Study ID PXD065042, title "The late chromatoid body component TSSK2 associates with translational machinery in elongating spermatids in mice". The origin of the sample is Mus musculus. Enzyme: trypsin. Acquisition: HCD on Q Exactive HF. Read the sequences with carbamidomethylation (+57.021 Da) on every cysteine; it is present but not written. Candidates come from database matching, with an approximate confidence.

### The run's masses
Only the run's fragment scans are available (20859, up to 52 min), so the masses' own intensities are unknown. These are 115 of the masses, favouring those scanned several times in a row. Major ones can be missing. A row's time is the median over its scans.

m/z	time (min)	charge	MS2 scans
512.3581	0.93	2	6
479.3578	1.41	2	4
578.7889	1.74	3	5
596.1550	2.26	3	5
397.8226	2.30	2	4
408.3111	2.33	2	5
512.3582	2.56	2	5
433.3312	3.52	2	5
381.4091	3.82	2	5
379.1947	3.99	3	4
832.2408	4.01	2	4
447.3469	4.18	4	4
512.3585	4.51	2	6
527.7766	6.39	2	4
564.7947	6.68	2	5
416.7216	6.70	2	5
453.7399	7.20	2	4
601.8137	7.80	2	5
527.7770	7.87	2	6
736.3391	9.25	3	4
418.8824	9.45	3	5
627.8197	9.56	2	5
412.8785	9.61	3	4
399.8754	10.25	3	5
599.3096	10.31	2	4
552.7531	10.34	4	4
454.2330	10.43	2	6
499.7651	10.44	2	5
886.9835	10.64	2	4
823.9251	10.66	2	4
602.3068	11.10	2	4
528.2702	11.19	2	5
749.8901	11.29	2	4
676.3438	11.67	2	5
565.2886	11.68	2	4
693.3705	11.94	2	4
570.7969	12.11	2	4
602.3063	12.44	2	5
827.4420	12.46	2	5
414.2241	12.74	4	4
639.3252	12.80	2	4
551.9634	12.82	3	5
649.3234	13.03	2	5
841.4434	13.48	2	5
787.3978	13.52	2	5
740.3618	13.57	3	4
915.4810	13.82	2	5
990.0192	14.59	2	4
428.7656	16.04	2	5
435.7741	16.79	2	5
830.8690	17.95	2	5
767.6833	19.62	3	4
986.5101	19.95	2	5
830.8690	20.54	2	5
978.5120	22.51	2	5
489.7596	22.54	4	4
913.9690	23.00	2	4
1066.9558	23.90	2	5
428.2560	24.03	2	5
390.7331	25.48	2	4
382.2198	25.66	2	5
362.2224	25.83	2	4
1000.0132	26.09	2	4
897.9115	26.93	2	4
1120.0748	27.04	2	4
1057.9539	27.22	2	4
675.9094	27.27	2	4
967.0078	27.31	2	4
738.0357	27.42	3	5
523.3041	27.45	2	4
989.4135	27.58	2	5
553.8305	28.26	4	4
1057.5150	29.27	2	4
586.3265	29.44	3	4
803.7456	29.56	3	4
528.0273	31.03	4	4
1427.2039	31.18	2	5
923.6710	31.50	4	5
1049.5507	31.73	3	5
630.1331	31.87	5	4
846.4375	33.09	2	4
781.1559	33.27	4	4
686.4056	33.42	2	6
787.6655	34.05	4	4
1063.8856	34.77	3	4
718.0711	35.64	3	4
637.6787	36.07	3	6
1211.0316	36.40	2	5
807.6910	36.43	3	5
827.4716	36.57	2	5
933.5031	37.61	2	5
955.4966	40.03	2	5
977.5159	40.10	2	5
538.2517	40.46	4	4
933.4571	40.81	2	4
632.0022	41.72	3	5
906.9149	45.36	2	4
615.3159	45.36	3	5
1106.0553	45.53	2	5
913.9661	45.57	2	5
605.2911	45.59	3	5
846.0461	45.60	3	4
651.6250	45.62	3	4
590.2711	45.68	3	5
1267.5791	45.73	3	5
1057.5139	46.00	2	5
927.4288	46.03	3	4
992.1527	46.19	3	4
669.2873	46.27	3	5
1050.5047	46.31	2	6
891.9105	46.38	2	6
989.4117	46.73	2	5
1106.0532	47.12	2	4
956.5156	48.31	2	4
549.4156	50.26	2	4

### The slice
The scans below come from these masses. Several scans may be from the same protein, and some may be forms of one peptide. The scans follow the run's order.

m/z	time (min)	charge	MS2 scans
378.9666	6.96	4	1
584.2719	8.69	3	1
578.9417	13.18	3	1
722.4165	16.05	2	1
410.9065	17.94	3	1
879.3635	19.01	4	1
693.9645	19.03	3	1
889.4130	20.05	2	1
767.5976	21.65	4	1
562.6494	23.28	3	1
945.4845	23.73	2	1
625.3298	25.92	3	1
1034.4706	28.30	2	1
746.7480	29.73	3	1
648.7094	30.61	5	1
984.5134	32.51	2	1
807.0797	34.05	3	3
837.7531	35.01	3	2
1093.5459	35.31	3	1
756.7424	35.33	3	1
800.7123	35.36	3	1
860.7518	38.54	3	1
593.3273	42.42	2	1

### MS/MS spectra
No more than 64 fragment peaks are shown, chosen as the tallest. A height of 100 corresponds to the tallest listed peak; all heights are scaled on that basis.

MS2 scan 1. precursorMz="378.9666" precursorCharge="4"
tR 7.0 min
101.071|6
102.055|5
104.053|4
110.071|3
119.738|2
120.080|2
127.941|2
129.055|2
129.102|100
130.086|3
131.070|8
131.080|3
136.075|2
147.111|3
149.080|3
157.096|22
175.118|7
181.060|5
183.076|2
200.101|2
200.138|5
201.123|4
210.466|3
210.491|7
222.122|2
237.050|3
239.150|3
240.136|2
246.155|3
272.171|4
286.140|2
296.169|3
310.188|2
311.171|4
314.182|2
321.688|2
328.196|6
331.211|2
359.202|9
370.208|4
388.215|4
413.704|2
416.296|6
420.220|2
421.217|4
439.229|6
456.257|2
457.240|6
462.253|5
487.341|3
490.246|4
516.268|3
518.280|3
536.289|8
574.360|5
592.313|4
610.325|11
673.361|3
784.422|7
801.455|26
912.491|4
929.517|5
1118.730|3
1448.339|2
Possible identities:
* VGVEAKQP[Oxidation]NSAIRK - 75%
Protein: Small ribosomal subunit protein uS12 (Rps23, P62267), if the peptide is right
Peak identities:
101.071 → Q immonium
102.055 → E immonium
129.102 → a2
130.086 → y1-17
147.111 → y1
157.096 → b2
200.138 → y3-17(2+)
286.140 → internal-GVE
328.196 → internal-AKQ
370.208 → internal-KQP[Oxidation]
416.296 → y3
456.257 → b13(3+)
457.240 → internal-EAKQ
487.341 → y4
574.360 → y5
784.422 → y7-17
801.455 → y7
912.491 → y8-17
929.517 → y8

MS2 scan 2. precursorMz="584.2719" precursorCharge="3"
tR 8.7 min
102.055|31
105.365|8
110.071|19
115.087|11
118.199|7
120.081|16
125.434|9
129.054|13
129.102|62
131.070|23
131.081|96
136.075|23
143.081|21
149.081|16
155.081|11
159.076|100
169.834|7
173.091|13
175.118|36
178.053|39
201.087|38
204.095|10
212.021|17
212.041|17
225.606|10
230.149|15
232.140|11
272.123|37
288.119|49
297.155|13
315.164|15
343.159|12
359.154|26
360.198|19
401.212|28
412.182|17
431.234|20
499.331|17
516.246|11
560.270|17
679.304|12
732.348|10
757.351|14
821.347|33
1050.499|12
Possible identities:
* SAEAAAEATKNM[Oxidation]EAGAGR - 99%
Protein: Triokinase/FMN cyclase (Tkfc, Q8VC30)
Peak identities:
102.055 → E immonium
115.087 → internal-AA-28
131.081 → a2
143.081 → internal-AA
155.081 → internal-AT-18
159.076 → b2
173.091 → internal-AT
175.118 → y1
201.087 → internal-AE
230.149 → internal-TK
232.140 → y2
272.123 → internal-AEA
288.119 → b3
343.159 → internal-AEAA
359.154 → b4
360.198 → y4
412.182 → b5-18
431.234 → y5
560.270 → y6
732.348 → y15(2+)
821.347 → y8
1050.499 → y10

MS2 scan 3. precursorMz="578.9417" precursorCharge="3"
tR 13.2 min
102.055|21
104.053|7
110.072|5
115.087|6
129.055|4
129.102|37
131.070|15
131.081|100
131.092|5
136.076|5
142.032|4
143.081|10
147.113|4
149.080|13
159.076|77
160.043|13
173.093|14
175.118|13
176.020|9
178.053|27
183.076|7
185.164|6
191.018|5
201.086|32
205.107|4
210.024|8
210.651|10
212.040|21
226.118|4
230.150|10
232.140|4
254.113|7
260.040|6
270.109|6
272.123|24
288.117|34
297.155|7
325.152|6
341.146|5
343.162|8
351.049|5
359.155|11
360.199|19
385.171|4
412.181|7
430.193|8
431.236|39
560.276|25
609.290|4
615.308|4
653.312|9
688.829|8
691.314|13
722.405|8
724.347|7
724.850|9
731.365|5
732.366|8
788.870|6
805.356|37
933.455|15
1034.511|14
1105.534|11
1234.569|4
Relative to scan 2, this peptide measures about 15.99 Da lighter. Shared peaks include scan 2's b2, b3, b4, y1, y2, y4, y5 and y6. Shifted by that mass, divided by the ion's charge: that scan's y8 to 805.356, y10 to 1034.511, y15(2+) to 724.347.
Possible identities:
* SAEAAAEATKNMEAGAGR - 99%
Protein: Triokinase/FMN cyclase (Tkfc, Q8VC30)
Peak identities:
102.055 → E immonium
104.053 → M immonium
115.087 → internal-AA-28
131.081 → a2
143.081 → internal-AA
159.076 → b2
173.093 → internal-AT
175.118 → y1
183.076 → internal-AE-18
201.086 → internal-AE
230.150 → internal-TK
232.140 → y2
254.113 → internal-AEA-18
270.109 → b3-18
272.123 → internal-AEA
288.117 → b3
341.146 → b4-18
343.162 → internal-AEAA
359.155 → b4
360.199 → y4
412.181 → b5-18
430.193 → b5
431.236 → y5
560.276 → y6
609.290 → y12-17(2+)
653.312 → y13(2+)
688.829 → y14(2+)
691.314 → y7
724.347 → y15(2+)
724.850 → y15(2+) iso1
788.870 → y16(2+)
805.356 → y8
933.455 → y9
1034.511 → y10
1105.534 → y11
1234.569 → y12

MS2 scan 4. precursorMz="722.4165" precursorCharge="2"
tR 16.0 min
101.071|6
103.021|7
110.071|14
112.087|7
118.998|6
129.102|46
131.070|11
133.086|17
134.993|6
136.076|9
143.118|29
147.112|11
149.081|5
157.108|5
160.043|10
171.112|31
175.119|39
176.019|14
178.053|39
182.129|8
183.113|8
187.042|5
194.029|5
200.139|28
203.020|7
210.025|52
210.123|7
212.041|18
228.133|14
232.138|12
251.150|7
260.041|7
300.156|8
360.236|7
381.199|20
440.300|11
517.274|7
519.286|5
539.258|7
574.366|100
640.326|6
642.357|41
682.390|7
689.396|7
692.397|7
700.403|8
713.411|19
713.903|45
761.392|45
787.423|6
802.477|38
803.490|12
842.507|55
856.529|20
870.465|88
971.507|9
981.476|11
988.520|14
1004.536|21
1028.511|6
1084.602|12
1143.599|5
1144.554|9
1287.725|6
Possible identities:
* VALRSDLDTLKGR - 99%
Protein: Triokinase/FMN cyclase (Tkfc, Q8VC30)
Peak identities:
112.087 → R-17 immonium
143.118 → a2
157.108 → y1-18
171.112 → b2
175.119 → y1
232.138 → y2
360.236 → y3
440.300 → b4
574.366 → y5
642.357 → b6
689.396 → y6
713.411 → prec-18(2+)
713.903 → prec-17(2+)
802.477 → y7
870.465 → b8
971.507 → b9
1004.536 → y9
1084.602 → b10
1143.599 → y10-17

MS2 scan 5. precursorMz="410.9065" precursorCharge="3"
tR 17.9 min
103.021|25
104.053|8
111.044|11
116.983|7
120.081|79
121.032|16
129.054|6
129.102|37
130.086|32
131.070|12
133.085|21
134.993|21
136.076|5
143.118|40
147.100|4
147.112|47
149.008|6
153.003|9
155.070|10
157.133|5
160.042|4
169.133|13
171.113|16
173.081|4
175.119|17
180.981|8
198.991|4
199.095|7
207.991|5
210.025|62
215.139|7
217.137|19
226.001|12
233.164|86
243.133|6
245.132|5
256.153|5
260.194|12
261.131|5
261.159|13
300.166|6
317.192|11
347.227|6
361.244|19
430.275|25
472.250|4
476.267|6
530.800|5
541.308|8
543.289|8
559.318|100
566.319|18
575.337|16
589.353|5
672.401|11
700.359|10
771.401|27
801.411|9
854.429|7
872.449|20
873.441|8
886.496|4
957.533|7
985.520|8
Relative to scan 4, this peptide measures about 213.12 Da lighter. Recurring here: that scan's b2. Shifted by that mass: that scan's y3 to 147.112 (y1 here), y5 to 361.244 (y3 here), y6 to 476.267 (y4 here), y7 to 589.353 (y5 here).
Possible identities:
* VALRSDLDTLK - 99%
Protein: Triokinase/FMN cyclase (Tkfc, Q8VC30)
Peak identities:
129.102 → y1-18
130.086 → y1-17
143.118 → a2
147.112 → y1
171.113 → b2
260.194 → y2
361.244 → y3
476.267 → y4
530.800 → y9(2+)
566.319 → y10(2+)
589.353 → y5

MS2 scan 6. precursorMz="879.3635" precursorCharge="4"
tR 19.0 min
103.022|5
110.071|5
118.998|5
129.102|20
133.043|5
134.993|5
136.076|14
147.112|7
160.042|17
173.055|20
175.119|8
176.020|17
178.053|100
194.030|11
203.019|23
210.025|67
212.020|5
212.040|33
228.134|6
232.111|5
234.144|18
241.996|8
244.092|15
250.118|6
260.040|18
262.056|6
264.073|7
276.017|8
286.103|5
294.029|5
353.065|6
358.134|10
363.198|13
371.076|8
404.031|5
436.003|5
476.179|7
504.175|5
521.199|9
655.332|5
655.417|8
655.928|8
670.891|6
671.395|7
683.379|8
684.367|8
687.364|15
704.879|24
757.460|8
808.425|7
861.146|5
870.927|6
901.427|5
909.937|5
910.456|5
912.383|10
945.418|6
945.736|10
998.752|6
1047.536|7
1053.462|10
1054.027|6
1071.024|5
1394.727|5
Possible identities:
* DGANYCVTCFDSHCANICQECHKPIGADSK - 90%
Protein: Four and a half LIM domains 4 (Fhl4, Q8CDC8)
Peak identities:
110.071 → H immonium
129.102 → y1-18
133.043 → C(cam) immonium
136.076 → Y immonium
147.112 → y1
173.055 → b2
234.144 → y2
244.092 → b3
358.134 → b4
504.175 → b5-17
521.199 → b5
687.364 → y7
912.383 → y23(3+)
945.418 → y24(3+)
998.752 → y25(3+)

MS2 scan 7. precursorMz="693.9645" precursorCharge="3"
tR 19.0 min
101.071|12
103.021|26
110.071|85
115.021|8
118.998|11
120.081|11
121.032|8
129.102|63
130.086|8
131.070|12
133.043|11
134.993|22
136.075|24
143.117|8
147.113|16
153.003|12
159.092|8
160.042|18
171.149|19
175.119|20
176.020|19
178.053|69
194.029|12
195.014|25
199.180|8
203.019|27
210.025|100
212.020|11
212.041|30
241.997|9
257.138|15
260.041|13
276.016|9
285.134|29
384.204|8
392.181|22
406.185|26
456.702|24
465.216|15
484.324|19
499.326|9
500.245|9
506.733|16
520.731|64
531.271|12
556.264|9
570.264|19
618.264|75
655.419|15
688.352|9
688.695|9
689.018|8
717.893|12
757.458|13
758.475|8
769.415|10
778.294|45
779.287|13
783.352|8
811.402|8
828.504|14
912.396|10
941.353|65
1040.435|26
Possible identities:
* HFVFHDEQVYCPDCAR - 99%
Protein: Four and a half LIM domains 4 (Fhl4, Q8CDC8)
Peak identities:
101.071 → Q immonium
110.071 → H immonium
120.081 → F immonium
133.043 → C(cam) immonium
136.075 → Y immonium
175.119 → y1
257.138 → a2
285.134 → b2
384.204 → b3
392.181 → b6(2+)
406.185 → y3
456.702 → b7(2+)
520.731 → b8(2+)
531.271 → b4
570.264 → b9(2+)
618.264 → y5
778.294 → y6
783.352 → b6
912.396 → b7
941.353 → y7
1040.435 → y8

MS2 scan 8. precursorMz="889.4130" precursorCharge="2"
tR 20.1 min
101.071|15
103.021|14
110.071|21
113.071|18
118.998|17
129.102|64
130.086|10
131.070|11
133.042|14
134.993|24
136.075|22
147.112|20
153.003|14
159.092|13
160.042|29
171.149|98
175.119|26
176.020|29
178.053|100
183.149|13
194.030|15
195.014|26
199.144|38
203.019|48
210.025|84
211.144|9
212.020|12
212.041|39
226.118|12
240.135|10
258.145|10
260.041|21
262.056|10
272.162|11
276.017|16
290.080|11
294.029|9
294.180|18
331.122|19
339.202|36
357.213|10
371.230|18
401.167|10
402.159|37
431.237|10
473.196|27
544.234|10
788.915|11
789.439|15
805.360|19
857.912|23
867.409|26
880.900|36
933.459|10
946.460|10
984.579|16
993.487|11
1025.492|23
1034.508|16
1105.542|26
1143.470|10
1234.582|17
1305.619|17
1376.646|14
Against scan 3, this peptide measures about 43.01 Da heavier. Shared peaks include that scan's y1, y5, y8, y9, y10, y11 and y12. Moved by the same mass: scan 3's b3 to 331.122, b4 to 402.159, b5 to 473.196.
Possible identities:
* [Carbamyl]-SAEAAAEATKNMEAGAGR - 85%
Protein: Triokinase/FMN cyclase (Tkfc, Q8VC30)
Peak identities:
175.119 → y1
331.122 → b3
402.159 → b4
431.237 → y5
473.196 → b5
544.234 → b6
805.360 → y8
880.900 → prec-17(2+)
933.459 → y9
1034.508 → y10
1105.542 → y11
1234.582 → y12
1305.619 → y13
1376.646 → y14

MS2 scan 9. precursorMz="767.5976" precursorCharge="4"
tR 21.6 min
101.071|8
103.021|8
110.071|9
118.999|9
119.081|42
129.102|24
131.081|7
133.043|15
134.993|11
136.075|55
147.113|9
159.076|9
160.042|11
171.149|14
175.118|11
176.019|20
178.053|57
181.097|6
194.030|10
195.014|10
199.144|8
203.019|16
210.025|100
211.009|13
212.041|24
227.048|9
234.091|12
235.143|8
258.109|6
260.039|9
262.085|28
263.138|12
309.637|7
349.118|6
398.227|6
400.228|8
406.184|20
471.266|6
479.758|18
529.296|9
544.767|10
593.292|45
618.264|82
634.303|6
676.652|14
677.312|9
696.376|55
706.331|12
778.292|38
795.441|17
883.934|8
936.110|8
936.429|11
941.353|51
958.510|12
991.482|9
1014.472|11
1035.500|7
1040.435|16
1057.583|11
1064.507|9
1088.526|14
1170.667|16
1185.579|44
Relative to scan 7, this peptide measures about 987.49 Da heavier. Recurring here: scan 7's y1, y3, y5, y6, y7 and y8. Shifted by that mass, divided by the ion's charge: scan 7's b8(2+) to 1014.472 (b17(2+) here).
Possible identities:
* TCSVNLANKHFVFHDEQVYCPDCAR - 90%
Protein: Four and a half LIM domains 4 (Fhl4, Q8CDC8)
Peak identities:
101.071 → Q immonium
110.071 → H immonium
133.043 → C(cam) immonium
136.075 → Y immonium
175.118 → y1
234.091 → a2
262.085 → b2
309.637 → y5(2+)
349.118 → b3
406.184 → y3
618.264 → y5
676.652 → b17(3+)
778.292 → y6
936.110 → y23(3+)
941.353 → y7
1014.472 → b17(2+)
1040.435 → y8

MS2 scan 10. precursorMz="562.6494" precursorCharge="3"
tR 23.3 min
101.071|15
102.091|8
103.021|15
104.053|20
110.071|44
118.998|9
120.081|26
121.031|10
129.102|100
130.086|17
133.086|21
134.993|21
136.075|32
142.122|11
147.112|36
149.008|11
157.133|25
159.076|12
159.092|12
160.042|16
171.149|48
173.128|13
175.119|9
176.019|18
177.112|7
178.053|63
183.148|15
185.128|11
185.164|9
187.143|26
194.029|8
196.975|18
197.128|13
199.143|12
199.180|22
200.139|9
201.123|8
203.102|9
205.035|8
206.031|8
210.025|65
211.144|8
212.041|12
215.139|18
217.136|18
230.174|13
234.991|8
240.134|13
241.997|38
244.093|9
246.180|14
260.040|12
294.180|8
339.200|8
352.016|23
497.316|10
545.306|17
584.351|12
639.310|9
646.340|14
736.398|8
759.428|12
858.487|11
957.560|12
Possible identities:
* LTAADEKVVLAAEEVK - 90%
Protein: Transport and Golgi organization protein 1 homolog (Mia3, Q8BI84)
Peak identities:
129.102 → y1-18
130.086 → y1-17
147.112 → y1
187.143 → a2
197.128 → b2-18
215.139 → b2
246.180 → y2
339.200 → b4-18
646.340 → y6
736.398 → y14(2+)
759.428 → y7
858.487 → y8
957.560 → y9

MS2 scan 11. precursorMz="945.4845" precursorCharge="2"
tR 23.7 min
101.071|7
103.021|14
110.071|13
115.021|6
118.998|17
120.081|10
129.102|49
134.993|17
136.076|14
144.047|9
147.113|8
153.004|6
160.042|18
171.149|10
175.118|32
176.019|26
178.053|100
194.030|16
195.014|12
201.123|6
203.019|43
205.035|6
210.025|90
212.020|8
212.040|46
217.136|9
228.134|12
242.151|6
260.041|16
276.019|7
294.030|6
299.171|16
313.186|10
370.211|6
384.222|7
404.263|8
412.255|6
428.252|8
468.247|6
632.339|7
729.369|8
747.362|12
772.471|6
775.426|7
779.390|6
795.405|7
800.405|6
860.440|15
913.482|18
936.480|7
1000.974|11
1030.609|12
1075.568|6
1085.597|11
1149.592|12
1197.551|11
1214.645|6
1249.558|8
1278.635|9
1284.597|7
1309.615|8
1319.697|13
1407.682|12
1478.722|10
Possible identities:
* VAGALAEEGM[Oxidation]GLEEITKR - 99%
Protein: Triokinase/FMN cyclase (Tkfc, Q8VC30)
Peak identities:
175.118 → y1
228.134 → b3
299.171 → b4
404.263 → y3
412.255 → b5
775.426 → y6
860.440 → y16(2+)
913.482 → prec-64(2+)
936.480 → prec-18(2+)
1085.597 → y10-64
1149.592 → y10
1214.645 → y11-64
1278.635 → y11
1407.682 → y12
1478.722 → y13

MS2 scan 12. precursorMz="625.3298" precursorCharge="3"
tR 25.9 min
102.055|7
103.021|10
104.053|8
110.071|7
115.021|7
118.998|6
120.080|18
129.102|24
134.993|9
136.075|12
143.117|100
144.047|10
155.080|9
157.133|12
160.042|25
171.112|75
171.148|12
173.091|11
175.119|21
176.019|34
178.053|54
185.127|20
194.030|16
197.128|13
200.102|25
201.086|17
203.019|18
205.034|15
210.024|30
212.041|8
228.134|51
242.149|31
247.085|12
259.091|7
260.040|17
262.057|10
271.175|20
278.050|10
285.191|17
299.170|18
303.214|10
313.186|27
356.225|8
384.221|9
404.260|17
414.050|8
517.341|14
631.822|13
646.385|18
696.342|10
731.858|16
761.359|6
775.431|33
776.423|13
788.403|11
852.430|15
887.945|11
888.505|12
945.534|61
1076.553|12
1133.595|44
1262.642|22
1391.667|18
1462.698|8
Compared with scan 11, this peptide measures about 15.99 Da lighter. The peaks in common include scan 11's b3, b4, y1, y3 and y6. Shifted by that mass, divided by the ion's charge: scan 11's y10 to 1133.595, y11 to 1262.642, y12 to 1391.667, y16(2+) to 852.430.
Possible identities:
* VAGALAEEGMGLEEITKR - 99%
Protein: Triokinase/FMN cyclase (Tkfc, Q8VC30)
Peak identities:
102.055 → E immonium
104.053 → M immonium
143.117 → a2
157.133 → internal-AL-28
171.112 → b2
173.091 → internal-AE-28
175.119 → y1
185.127 → internal-AL
200.102 → internal-AGA
201.086 → internal-AE
228.134 → b3
242.149 → internal-GAL
259.091 → internal-EE
271.175 → a4
299.170 → b4
303.214 → y2
313.186 → internal-AGAL
404.260 → y3
517.341 → y4
631.822 → y11(2+)
646.385 → y5
696.342 → y12(2+)
731.858 → y13(2+)
775.431 → y6
788.403 → y14(2+)
852.430 → y16(2+)
887.945 → y17(2+)
888.505 → y7
945.534 → y8
1133.595 → y10
1262.642 → y11
1391.667 → y12
1462.698 → y13

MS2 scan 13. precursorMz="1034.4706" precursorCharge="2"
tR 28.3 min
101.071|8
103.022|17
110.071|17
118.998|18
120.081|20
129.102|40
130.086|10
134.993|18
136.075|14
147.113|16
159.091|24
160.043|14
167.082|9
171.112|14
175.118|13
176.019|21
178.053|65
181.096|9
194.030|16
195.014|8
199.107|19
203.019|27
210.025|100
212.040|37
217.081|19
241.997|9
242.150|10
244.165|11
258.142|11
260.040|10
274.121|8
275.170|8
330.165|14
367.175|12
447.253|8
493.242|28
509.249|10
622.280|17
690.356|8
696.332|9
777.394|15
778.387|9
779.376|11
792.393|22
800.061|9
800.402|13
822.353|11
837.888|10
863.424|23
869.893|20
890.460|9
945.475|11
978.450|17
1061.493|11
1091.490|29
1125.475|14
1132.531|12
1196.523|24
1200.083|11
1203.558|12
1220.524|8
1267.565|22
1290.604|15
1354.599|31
Possible identities:
* TDLPTWSAAM[Oxidation]DAGLESMQK - 99%
Protein: Triokinase/FMN cyclase (Tkfc, Q8VC30)
Peak identities:
101.071 → Q immonium
129.102 → y1-18
130.086 → y1-17
147.113 → y1
159.091 → W immonium
217.081 → b2
242.150 → internal-AGL
258.142 → y2-17
275.170 → y2
330.165 → b3
493.242 → y4
622.280 → y5
696.332 → b6-18
792.393 → y7
837.888 → y16-64(2+)
863.424 → y8
869.893 → y16(2+)
978.450 → y9
1061.493 → y10-64
1125.475 → y10
1132.531 → y11-64
1196.523 → y11
1203.558 → y12-64
1267.565 → y12
1290.604 → y13-64
1354.599 → y13

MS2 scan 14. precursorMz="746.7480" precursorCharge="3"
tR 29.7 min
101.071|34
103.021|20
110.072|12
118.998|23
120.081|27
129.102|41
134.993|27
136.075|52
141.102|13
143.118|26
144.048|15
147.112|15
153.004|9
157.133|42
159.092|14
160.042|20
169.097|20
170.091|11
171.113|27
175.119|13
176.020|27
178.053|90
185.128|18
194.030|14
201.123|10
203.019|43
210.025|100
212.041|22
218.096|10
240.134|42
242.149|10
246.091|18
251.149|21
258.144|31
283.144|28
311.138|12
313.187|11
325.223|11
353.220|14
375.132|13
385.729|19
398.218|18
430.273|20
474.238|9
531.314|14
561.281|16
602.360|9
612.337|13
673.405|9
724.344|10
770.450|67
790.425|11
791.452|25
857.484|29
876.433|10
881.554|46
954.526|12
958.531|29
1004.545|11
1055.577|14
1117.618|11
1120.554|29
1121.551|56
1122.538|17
Possible identities:
* AIQGWLKEGPSLTSPAQVLSR - 90%
Protein: Triokinase/FMN cyclase (Tkfc, Q8VC30)
Peak identities:
101.071 → Q immonium
157.133 → a2
159.092 → W immonium
175.119 → y1
185.128 → b2
313.187 → b3
385.729 → y7(2+)
602.360 → y5
673.405 → y6
770.450 → y7
857.484 → y8
954.526 → y18-18(2+)
958.531 → y9

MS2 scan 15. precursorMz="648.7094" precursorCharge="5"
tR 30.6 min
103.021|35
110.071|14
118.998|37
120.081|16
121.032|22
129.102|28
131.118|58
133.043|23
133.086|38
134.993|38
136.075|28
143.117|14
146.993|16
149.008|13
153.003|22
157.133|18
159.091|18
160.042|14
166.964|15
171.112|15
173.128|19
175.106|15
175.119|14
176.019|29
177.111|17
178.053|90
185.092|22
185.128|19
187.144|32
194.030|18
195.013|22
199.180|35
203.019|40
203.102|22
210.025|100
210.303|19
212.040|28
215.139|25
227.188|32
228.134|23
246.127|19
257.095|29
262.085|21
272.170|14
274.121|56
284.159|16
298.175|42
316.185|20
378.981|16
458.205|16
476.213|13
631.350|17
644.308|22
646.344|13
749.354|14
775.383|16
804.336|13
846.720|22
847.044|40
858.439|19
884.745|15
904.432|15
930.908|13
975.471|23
Possible identities:
* ICTTLIGLEEHLNALDRAAGDGDCGSTHSR - 60%
Protein: Triokinase/FMN cyclase (Tkfc, Q8VC30), if the peptide is right
Peak identities:
110.071 → H immonium
133.043 → C(cam) immonium
175.119 → y1
246.127 → a2
274.121 → b2
458.205 → b4-18
476.213 → b4
644.308 → y6
804.336 → y7
846.720 → y24(3+)

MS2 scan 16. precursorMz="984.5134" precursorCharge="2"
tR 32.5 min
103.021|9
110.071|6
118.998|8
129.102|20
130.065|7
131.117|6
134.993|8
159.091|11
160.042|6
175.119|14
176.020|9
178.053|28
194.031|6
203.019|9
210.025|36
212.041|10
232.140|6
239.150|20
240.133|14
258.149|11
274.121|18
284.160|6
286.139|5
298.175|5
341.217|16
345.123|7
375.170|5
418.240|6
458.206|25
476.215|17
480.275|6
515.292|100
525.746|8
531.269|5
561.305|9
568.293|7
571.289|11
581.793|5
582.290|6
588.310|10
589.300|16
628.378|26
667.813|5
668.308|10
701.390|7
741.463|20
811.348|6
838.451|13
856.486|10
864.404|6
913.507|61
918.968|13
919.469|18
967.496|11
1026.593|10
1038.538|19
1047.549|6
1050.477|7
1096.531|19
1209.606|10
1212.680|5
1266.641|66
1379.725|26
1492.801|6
Possible identities:
* ICTTLIGLEEHLNALDR - 99%
Protein: Triokinase/FMN cyclase (Tkfc, Q8VC30)
Peak identities:
110.071 → H immonium
175.119 → y1
274.121 → b2
375.170 → b3
458.206 → b4-18
476.215 → b4
561.305 → a5
571.289 → b5-18
588.310 → y5
589.300 → b5
701.390 → y6
838.451 → y7
918.968 → y16-18(2+)
919.469 → y16-17(2+)
967.496 → y8
1096.531 → y9
1209.606 → y10
1266.641 → y11
1379.725 → y12
1492.801 → y13

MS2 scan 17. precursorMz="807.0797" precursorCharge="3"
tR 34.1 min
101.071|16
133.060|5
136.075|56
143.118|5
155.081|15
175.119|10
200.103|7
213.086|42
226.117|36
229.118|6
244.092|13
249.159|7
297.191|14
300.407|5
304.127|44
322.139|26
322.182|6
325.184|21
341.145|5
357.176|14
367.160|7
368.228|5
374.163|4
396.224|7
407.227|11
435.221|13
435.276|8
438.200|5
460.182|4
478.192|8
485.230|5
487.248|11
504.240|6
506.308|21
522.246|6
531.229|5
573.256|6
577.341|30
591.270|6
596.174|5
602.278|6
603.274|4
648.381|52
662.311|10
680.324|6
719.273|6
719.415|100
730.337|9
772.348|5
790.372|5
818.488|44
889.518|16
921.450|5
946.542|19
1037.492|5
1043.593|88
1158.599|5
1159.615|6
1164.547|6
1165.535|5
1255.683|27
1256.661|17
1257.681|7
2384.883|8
Possible identities:
* ASYISSAQLDQPDPGAVAAAAIFR - 99%
Protein: Triokinase/FMN cyclase (Tkfc, Q8VC30)
Peak identities:
101.071 → Q immonium
136.075 → Y immonium
155.081 → internal-PG
175.119 → y1
200.103 → internal-AQ
213.086 → internal-PD
226.117 → internal-QP
229.118 → internal-LD
244.092 → internal-DQ
304.127 → b3-18
322.139 → b3
322.182 → y2
325.184 → internal-PGAV
341.145 → internal-DQP
357.176 → internal-QLD
367.160 → internal-PDPG
374.163 → internal-SSAQ
396.224 → internal-PGAVA
407.227 → a4
435.221 → b4
435.276 → y3
485.230 → internal-QLDQ
504.240 → b5-18
506.308 → y4
522.246 → b5
577.341 → y5
591.270 → b6-18
648.381 → y6
662.311 → b7-18
680.324 → b7
719.415 → y7
790.372 → b8-18
818.488 → y8
889.518 → y9
921.450 → b9
946.542 → y10
1043.593 → y11
1164.547 → b11
1255.683 → y13

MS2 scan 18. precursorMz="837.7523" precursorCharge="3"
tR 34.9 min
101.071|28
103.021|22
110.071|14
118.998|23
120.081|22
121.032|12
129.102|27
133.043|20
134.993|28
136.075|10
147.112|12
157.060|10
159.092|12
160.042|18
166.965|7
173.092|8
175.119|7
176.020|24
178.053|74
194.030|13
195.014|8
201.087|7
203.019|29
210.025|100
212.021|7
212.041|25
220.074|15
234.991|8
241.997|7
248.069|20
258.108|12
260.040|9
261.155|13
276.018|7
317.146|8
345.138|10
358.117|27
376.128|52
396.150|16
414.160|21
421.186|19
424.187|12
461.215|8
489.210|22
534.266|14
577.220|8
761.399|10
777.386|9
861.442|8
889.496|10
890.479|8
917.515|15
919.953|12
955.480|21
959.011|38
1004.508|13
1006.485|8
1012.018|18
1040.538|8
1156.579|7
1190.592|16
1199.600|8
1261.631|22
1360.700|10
Possible identities:
* CSQLLATETFVAWDKNILCNK - 99%
Protein: Four and a half LIM domains 4 (Fhl4, Q8CDC8)
Peak identities:
101.071 → Q immonium
120.081 → F immonium
129.102 → y1-18
133.043 → a1
147.112 → y1
159.092 → W immonium
220.074 → a2
248.069 → b2
261.155 → y2
358.117 → b3-18
376.128 → b3
421.186 → y3
461.215 → a4
489.210 → b4
534.266 → y4
761.399 → y6
889.496 → y7
919.953 → y15(2+)
955.480 → y16(2+)
1004.508 → y8
1012.018 → y17(2+)
1190.592 → y9
1261.631 → y10
1360.700 → y11

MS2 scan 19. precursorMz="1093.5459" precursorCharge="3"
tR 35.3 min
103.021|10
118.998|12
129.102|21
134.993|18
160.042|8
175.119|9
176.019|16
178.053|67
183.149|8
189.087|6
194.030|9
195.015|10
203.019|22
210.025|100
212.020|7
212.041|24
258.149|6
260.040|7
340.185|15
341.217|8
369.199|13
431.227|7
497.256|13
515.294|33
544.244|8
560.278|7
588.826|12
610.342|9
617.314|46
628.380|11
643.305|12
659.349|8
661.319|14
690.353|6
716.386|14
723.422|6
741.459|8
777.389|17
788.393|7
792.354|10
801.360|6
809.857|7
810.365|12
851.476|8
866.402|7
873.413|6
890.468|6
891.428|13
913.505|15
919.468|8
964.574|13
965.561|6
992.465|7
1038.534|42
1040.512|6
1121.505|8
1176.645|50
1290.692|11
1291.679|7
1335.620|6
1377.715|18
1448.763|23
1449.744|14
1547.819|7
Possible identities:
* KMVNSVEGCADDALAGLVASNPDLQLLQGHR - 99%
Protein: Triokinase/FMN cyclase (Tkfc, Q8VC30)
Peak identities:
175.119 → y1
341.217 → internal-AGLV
369.199 → y3
497.256 → y4
560.278 → b5
588.826 → y10(2+)
610.342 → y5
659.349 → b6
723.422 → y6
788.393 → b7
801.360 → b16-17(2+)
809.857 → b16(2+)
810.365 → b16(2+) iso1
851.476 → y7
866.402 → b17(2+)
964.574 → y8
1176.645 → y10
1290.692 → y11
1377.715 → y12
1448.763 → y13
1547.819 → y14

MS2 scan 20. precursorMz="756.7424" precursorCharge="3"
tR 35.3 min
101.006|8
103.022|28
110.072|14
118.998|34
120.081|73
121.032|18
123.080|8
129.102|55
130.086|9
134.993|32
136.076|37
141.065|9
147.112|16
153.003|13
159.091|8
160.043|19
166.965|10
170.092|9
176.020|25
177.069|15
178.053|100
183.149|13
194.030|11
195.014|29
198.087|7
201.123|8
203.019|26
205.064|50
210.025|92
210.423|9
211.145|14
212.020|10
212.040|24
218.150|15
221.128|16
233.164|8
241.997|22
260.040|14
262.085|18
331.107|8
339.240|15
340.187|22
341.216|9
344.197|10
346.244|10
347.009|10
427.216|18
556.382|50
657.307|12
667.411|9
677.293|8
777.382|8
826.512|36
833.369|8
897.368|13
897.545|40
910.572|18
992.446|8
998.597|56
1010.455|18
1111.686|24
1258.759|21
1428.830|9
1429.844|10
Possible identities:
* M[Oxidation]GGSSGALYGLFLTAAAQPLKAK - 99%
Protein: Triokinase/FMN cyclase (Tkfc, Q8VC30)
Peak identities:
120.081 → F immonium
129.102 → y1-18
130.086 → y1-17
136.076 → Y immonium
141.065 → b2-64
147.112 → y1
177.069 → a2
183.149 → internal-PL-28
198.087 → b3-64
201.123 → y2-17
205.064 → b2
211.145 → internal-PL
218.150 → y2
262.085 → b3
331.107 → b4-18
339.240 → internal-PLK
346.244 → y3
556.382 → y5
667.411 → y6-17
677.293 → b8
826.512 → y8
897.368 → b10
897.545 → y9
992.446 → b11-18
998.597 → y10
1010.455 → b11
1111.686 → y11
1258.759 → y12
1428.830 → y14
1429.844 → y14 iso1

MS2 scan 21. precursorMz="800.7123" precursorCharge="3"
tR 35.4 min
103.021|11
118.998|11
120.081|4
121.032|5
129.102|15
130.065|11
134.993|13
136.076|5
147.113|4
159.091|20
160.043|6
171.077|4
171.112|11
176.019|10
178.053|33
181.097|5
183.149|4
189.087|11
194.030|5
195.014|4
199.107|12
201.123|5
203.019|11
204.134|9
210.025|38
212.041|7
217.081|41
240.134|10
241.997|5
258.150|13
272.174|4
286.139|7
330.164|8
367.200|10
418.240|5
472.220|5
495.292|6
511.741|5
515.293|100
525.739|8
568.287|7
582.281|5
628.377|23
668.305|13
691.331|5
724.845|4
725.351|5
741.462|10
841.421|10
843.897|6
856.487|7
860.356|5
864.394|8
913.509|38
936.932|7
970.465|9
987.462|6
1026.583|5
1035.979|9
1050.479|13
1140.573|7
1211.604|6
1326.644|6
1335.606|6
Against scan 13, the neutral mass is about 332.19 Da heavier. Recurring here: that scan's b2, b3 and y1. Moved by the same mass, divided by the ion's charge: that scan's y16(2+) to 1035.979 (y19(2+) here).
Possible identities:
* TDLPTWSAAMDAGLESMQKYGK - 99%
Protein: Triokinase/FMN cyclase (Tkfc, Q8VC30)
Peak identities:
129.102 → y1-18
136.076 → Y immonium
147.113 → y1
159.091 → W immonium
189.087 → a2
204.134 → y2
217.081 → b2
330.164 → b3
367.200 → y3
472.220 → internal-PTWS
495.292 → y4
841.421 → y7
843.897 → y16(2+)
936.932 → y17(2+)
970.465 → y8
987.462 → y18(2+)
1035.979 → y19(2+)
1140.573 → y10
1211.604 → y11
1326.644 → y12

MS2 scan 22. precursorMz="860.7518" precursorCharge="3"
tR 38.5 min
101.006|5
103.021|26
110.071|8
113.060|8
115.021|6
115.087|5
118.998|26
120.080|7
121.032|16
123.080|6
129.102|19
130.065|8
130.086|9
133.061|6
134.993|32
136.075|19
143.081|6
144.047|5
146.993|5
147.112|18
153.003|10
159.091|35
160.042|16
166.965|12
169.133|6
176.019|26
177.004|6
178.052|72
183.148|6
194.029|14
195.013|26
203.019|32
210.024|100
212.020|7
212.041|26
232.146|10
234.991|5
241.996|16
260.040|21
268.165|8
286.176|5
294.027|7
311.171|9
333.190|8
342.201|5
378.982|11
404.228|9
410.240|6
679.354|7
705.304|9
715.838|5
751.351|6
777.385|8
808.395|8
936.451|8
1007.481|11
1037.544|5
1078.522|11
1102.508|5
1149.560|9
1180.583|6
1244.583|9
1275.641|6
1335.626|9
Possible identities:
* AAPGDRTM[Oxidation]LDSLWAAAQEFQAWK via the M+1 peak - 75%
* AAP[Oxidation]GDRTMLDSLWAAAQEFQAWK via the M+1 peak - 25%
Localization is not certain.
Protein: Triokinase/FMN cyclase (Tkfc, Q8VC30)
Peak identities for the leading candidate:
115.087 → a2
120.080 → F immonium
129.102 → y1-18
130.086 → y1-17
143.081 → b2
147.112 → y1
159.091 → W immonium
333.190 → y2
404.228 → y3
679.354 → y5
715.838 → b13(2+)
751.351 → b14(2+)
808.395 → y6
936.451 → y7
1007.481 → y8
1078.522 → y9
1149.560 → y10
1180.583 → b12-64
1244.583 → b12
1335.626 → y11

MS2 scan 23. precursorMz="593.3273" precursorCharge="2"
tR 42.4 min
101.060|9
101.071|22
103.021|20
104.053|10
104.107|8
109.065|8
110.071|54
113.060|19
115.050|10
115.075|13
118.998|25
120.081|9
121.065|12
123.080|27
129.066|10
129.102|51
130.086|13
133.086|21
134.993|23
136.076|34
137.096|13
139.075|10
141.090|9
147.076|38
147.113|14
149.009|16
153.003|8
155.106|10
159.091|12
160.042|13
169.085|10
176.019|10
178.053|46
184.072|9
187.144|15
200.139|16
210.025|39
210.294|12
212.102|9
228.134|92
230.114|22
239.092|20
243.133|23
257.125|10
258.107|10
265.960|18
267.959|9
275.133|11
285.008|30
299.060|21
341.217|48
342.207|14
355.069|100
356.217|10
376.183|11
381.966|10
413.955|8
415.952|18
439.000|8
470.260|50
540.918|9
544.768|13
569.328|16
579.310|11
Possible identities:
* [Carbamyl]-AILEVLQTQGA - 90%
Protein: Triokinase/FMN cyclase (Tkfc, Q8VC30)
Peak identities:
101.071 → Q immonium
115.050 → b1
129.066 → y2-18
147.076 → y2
200.139 → a2
228.134 → b2
257.125 → y3-18
258.107 → y3-17
275.133 → y3
341.217 → b3
356.217 → internal-ILE
376.183 → y4
470.260 → b4
569.328 → b5

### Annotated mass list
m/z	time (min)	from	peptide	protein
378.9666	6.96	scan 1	VGVEAKQP[Oxidation]NSAIRK (uncertain)	Rps23, if the peptide is right
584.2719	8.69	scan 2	SAEAAAEATKNM[Oxidation]EAGAGR	Tkfc
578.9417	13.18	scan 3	SAEAAAEATKNMEAGAGR	Tkfc
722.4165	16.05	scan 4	VALRSDLDTLKGR	Tkfc
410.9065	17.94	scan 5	VALRSDLDTLK	Tkfc
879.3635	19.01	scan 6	DGANYCVTCFDSHCANICQECHKPIGADSK	Fhl4
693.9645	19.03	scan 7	HFVFHDEQVYCPDCAR	Fhl4
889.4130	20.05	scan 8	[Carbamyl]-SAEAAAEATKNMEAGAGR	Tkfc
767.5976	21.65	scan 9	TCSVNLANKHFVFHDEQVYCPDCAR	Fhl4
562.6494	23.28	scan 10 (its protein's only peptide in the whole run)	LTAADEKVVLAAEEVK	Mia3 (rests on one peptide)
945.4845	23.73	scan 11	VAGALAEEGM[Oxidation]GLEEITKR	Tkfc
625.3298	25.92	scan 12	VAGALAEEGMGLEEITKR	Tkfc
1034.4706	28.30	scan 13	TDLPTWSAAM[Oxidation]DAGLESMQK	Tkfc
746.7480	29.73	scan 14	AIQGWLKEGPSLTSPAQVLSR	Tkfc
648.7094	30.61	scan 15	ICTTLIGLEEHLNALDRAAGDGDCGSTHSR (uncertain)	Tkfc, if the peptide is right
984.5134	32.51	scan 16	ICTTLIGLEEHLNALDR	Tkfc
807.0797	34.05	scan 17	ASYISSAQLDQPDPGAVAAAAIFR	Tkfc
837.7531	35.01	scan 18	CSQLLATETFVAWDKNILCNK	Fhl4
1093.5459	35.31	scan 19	KMVNSVEGCADDALAGLVASNPDLQLLQGHR	Tkfc
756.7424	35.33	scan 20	M[Oxidation]GGSSGALYGLFLTAAAQPLKAK	Tkfc
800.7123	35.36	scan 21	TDLPTWSAAMDAGLESMQKYGK	Tkfc
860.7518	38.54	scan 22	AAPGDRTM[Oxidation]LDSLWAAAQEFQAWK via the M+1 peak (site uncertain)	Tkfc
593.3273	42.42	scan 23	[Carbamyl]-AILEVLQTQGA	Tkfc

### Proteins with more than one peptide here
- Scans 2, 3, 4, 5, 8, 11, 12, 13, 14, 16, 17, 19, 20, 21, 22 and 23: 13 peptides of Triokinase/FMN cyclase (Tkfc, Q8VC30). These scans cover residues 5-48, 163-180, 381-397, 414-434, 443-510 and 526-578 of its 578 residues. Scan 15 may belong here too.
- Scans 6, 7, 9 and 18: 4 peptides of Four and a half LIM domains 4 (Fhl4, Q8CDC8). These scans cover residues 22-51, 70-90 and 253-277 of its 279 residues.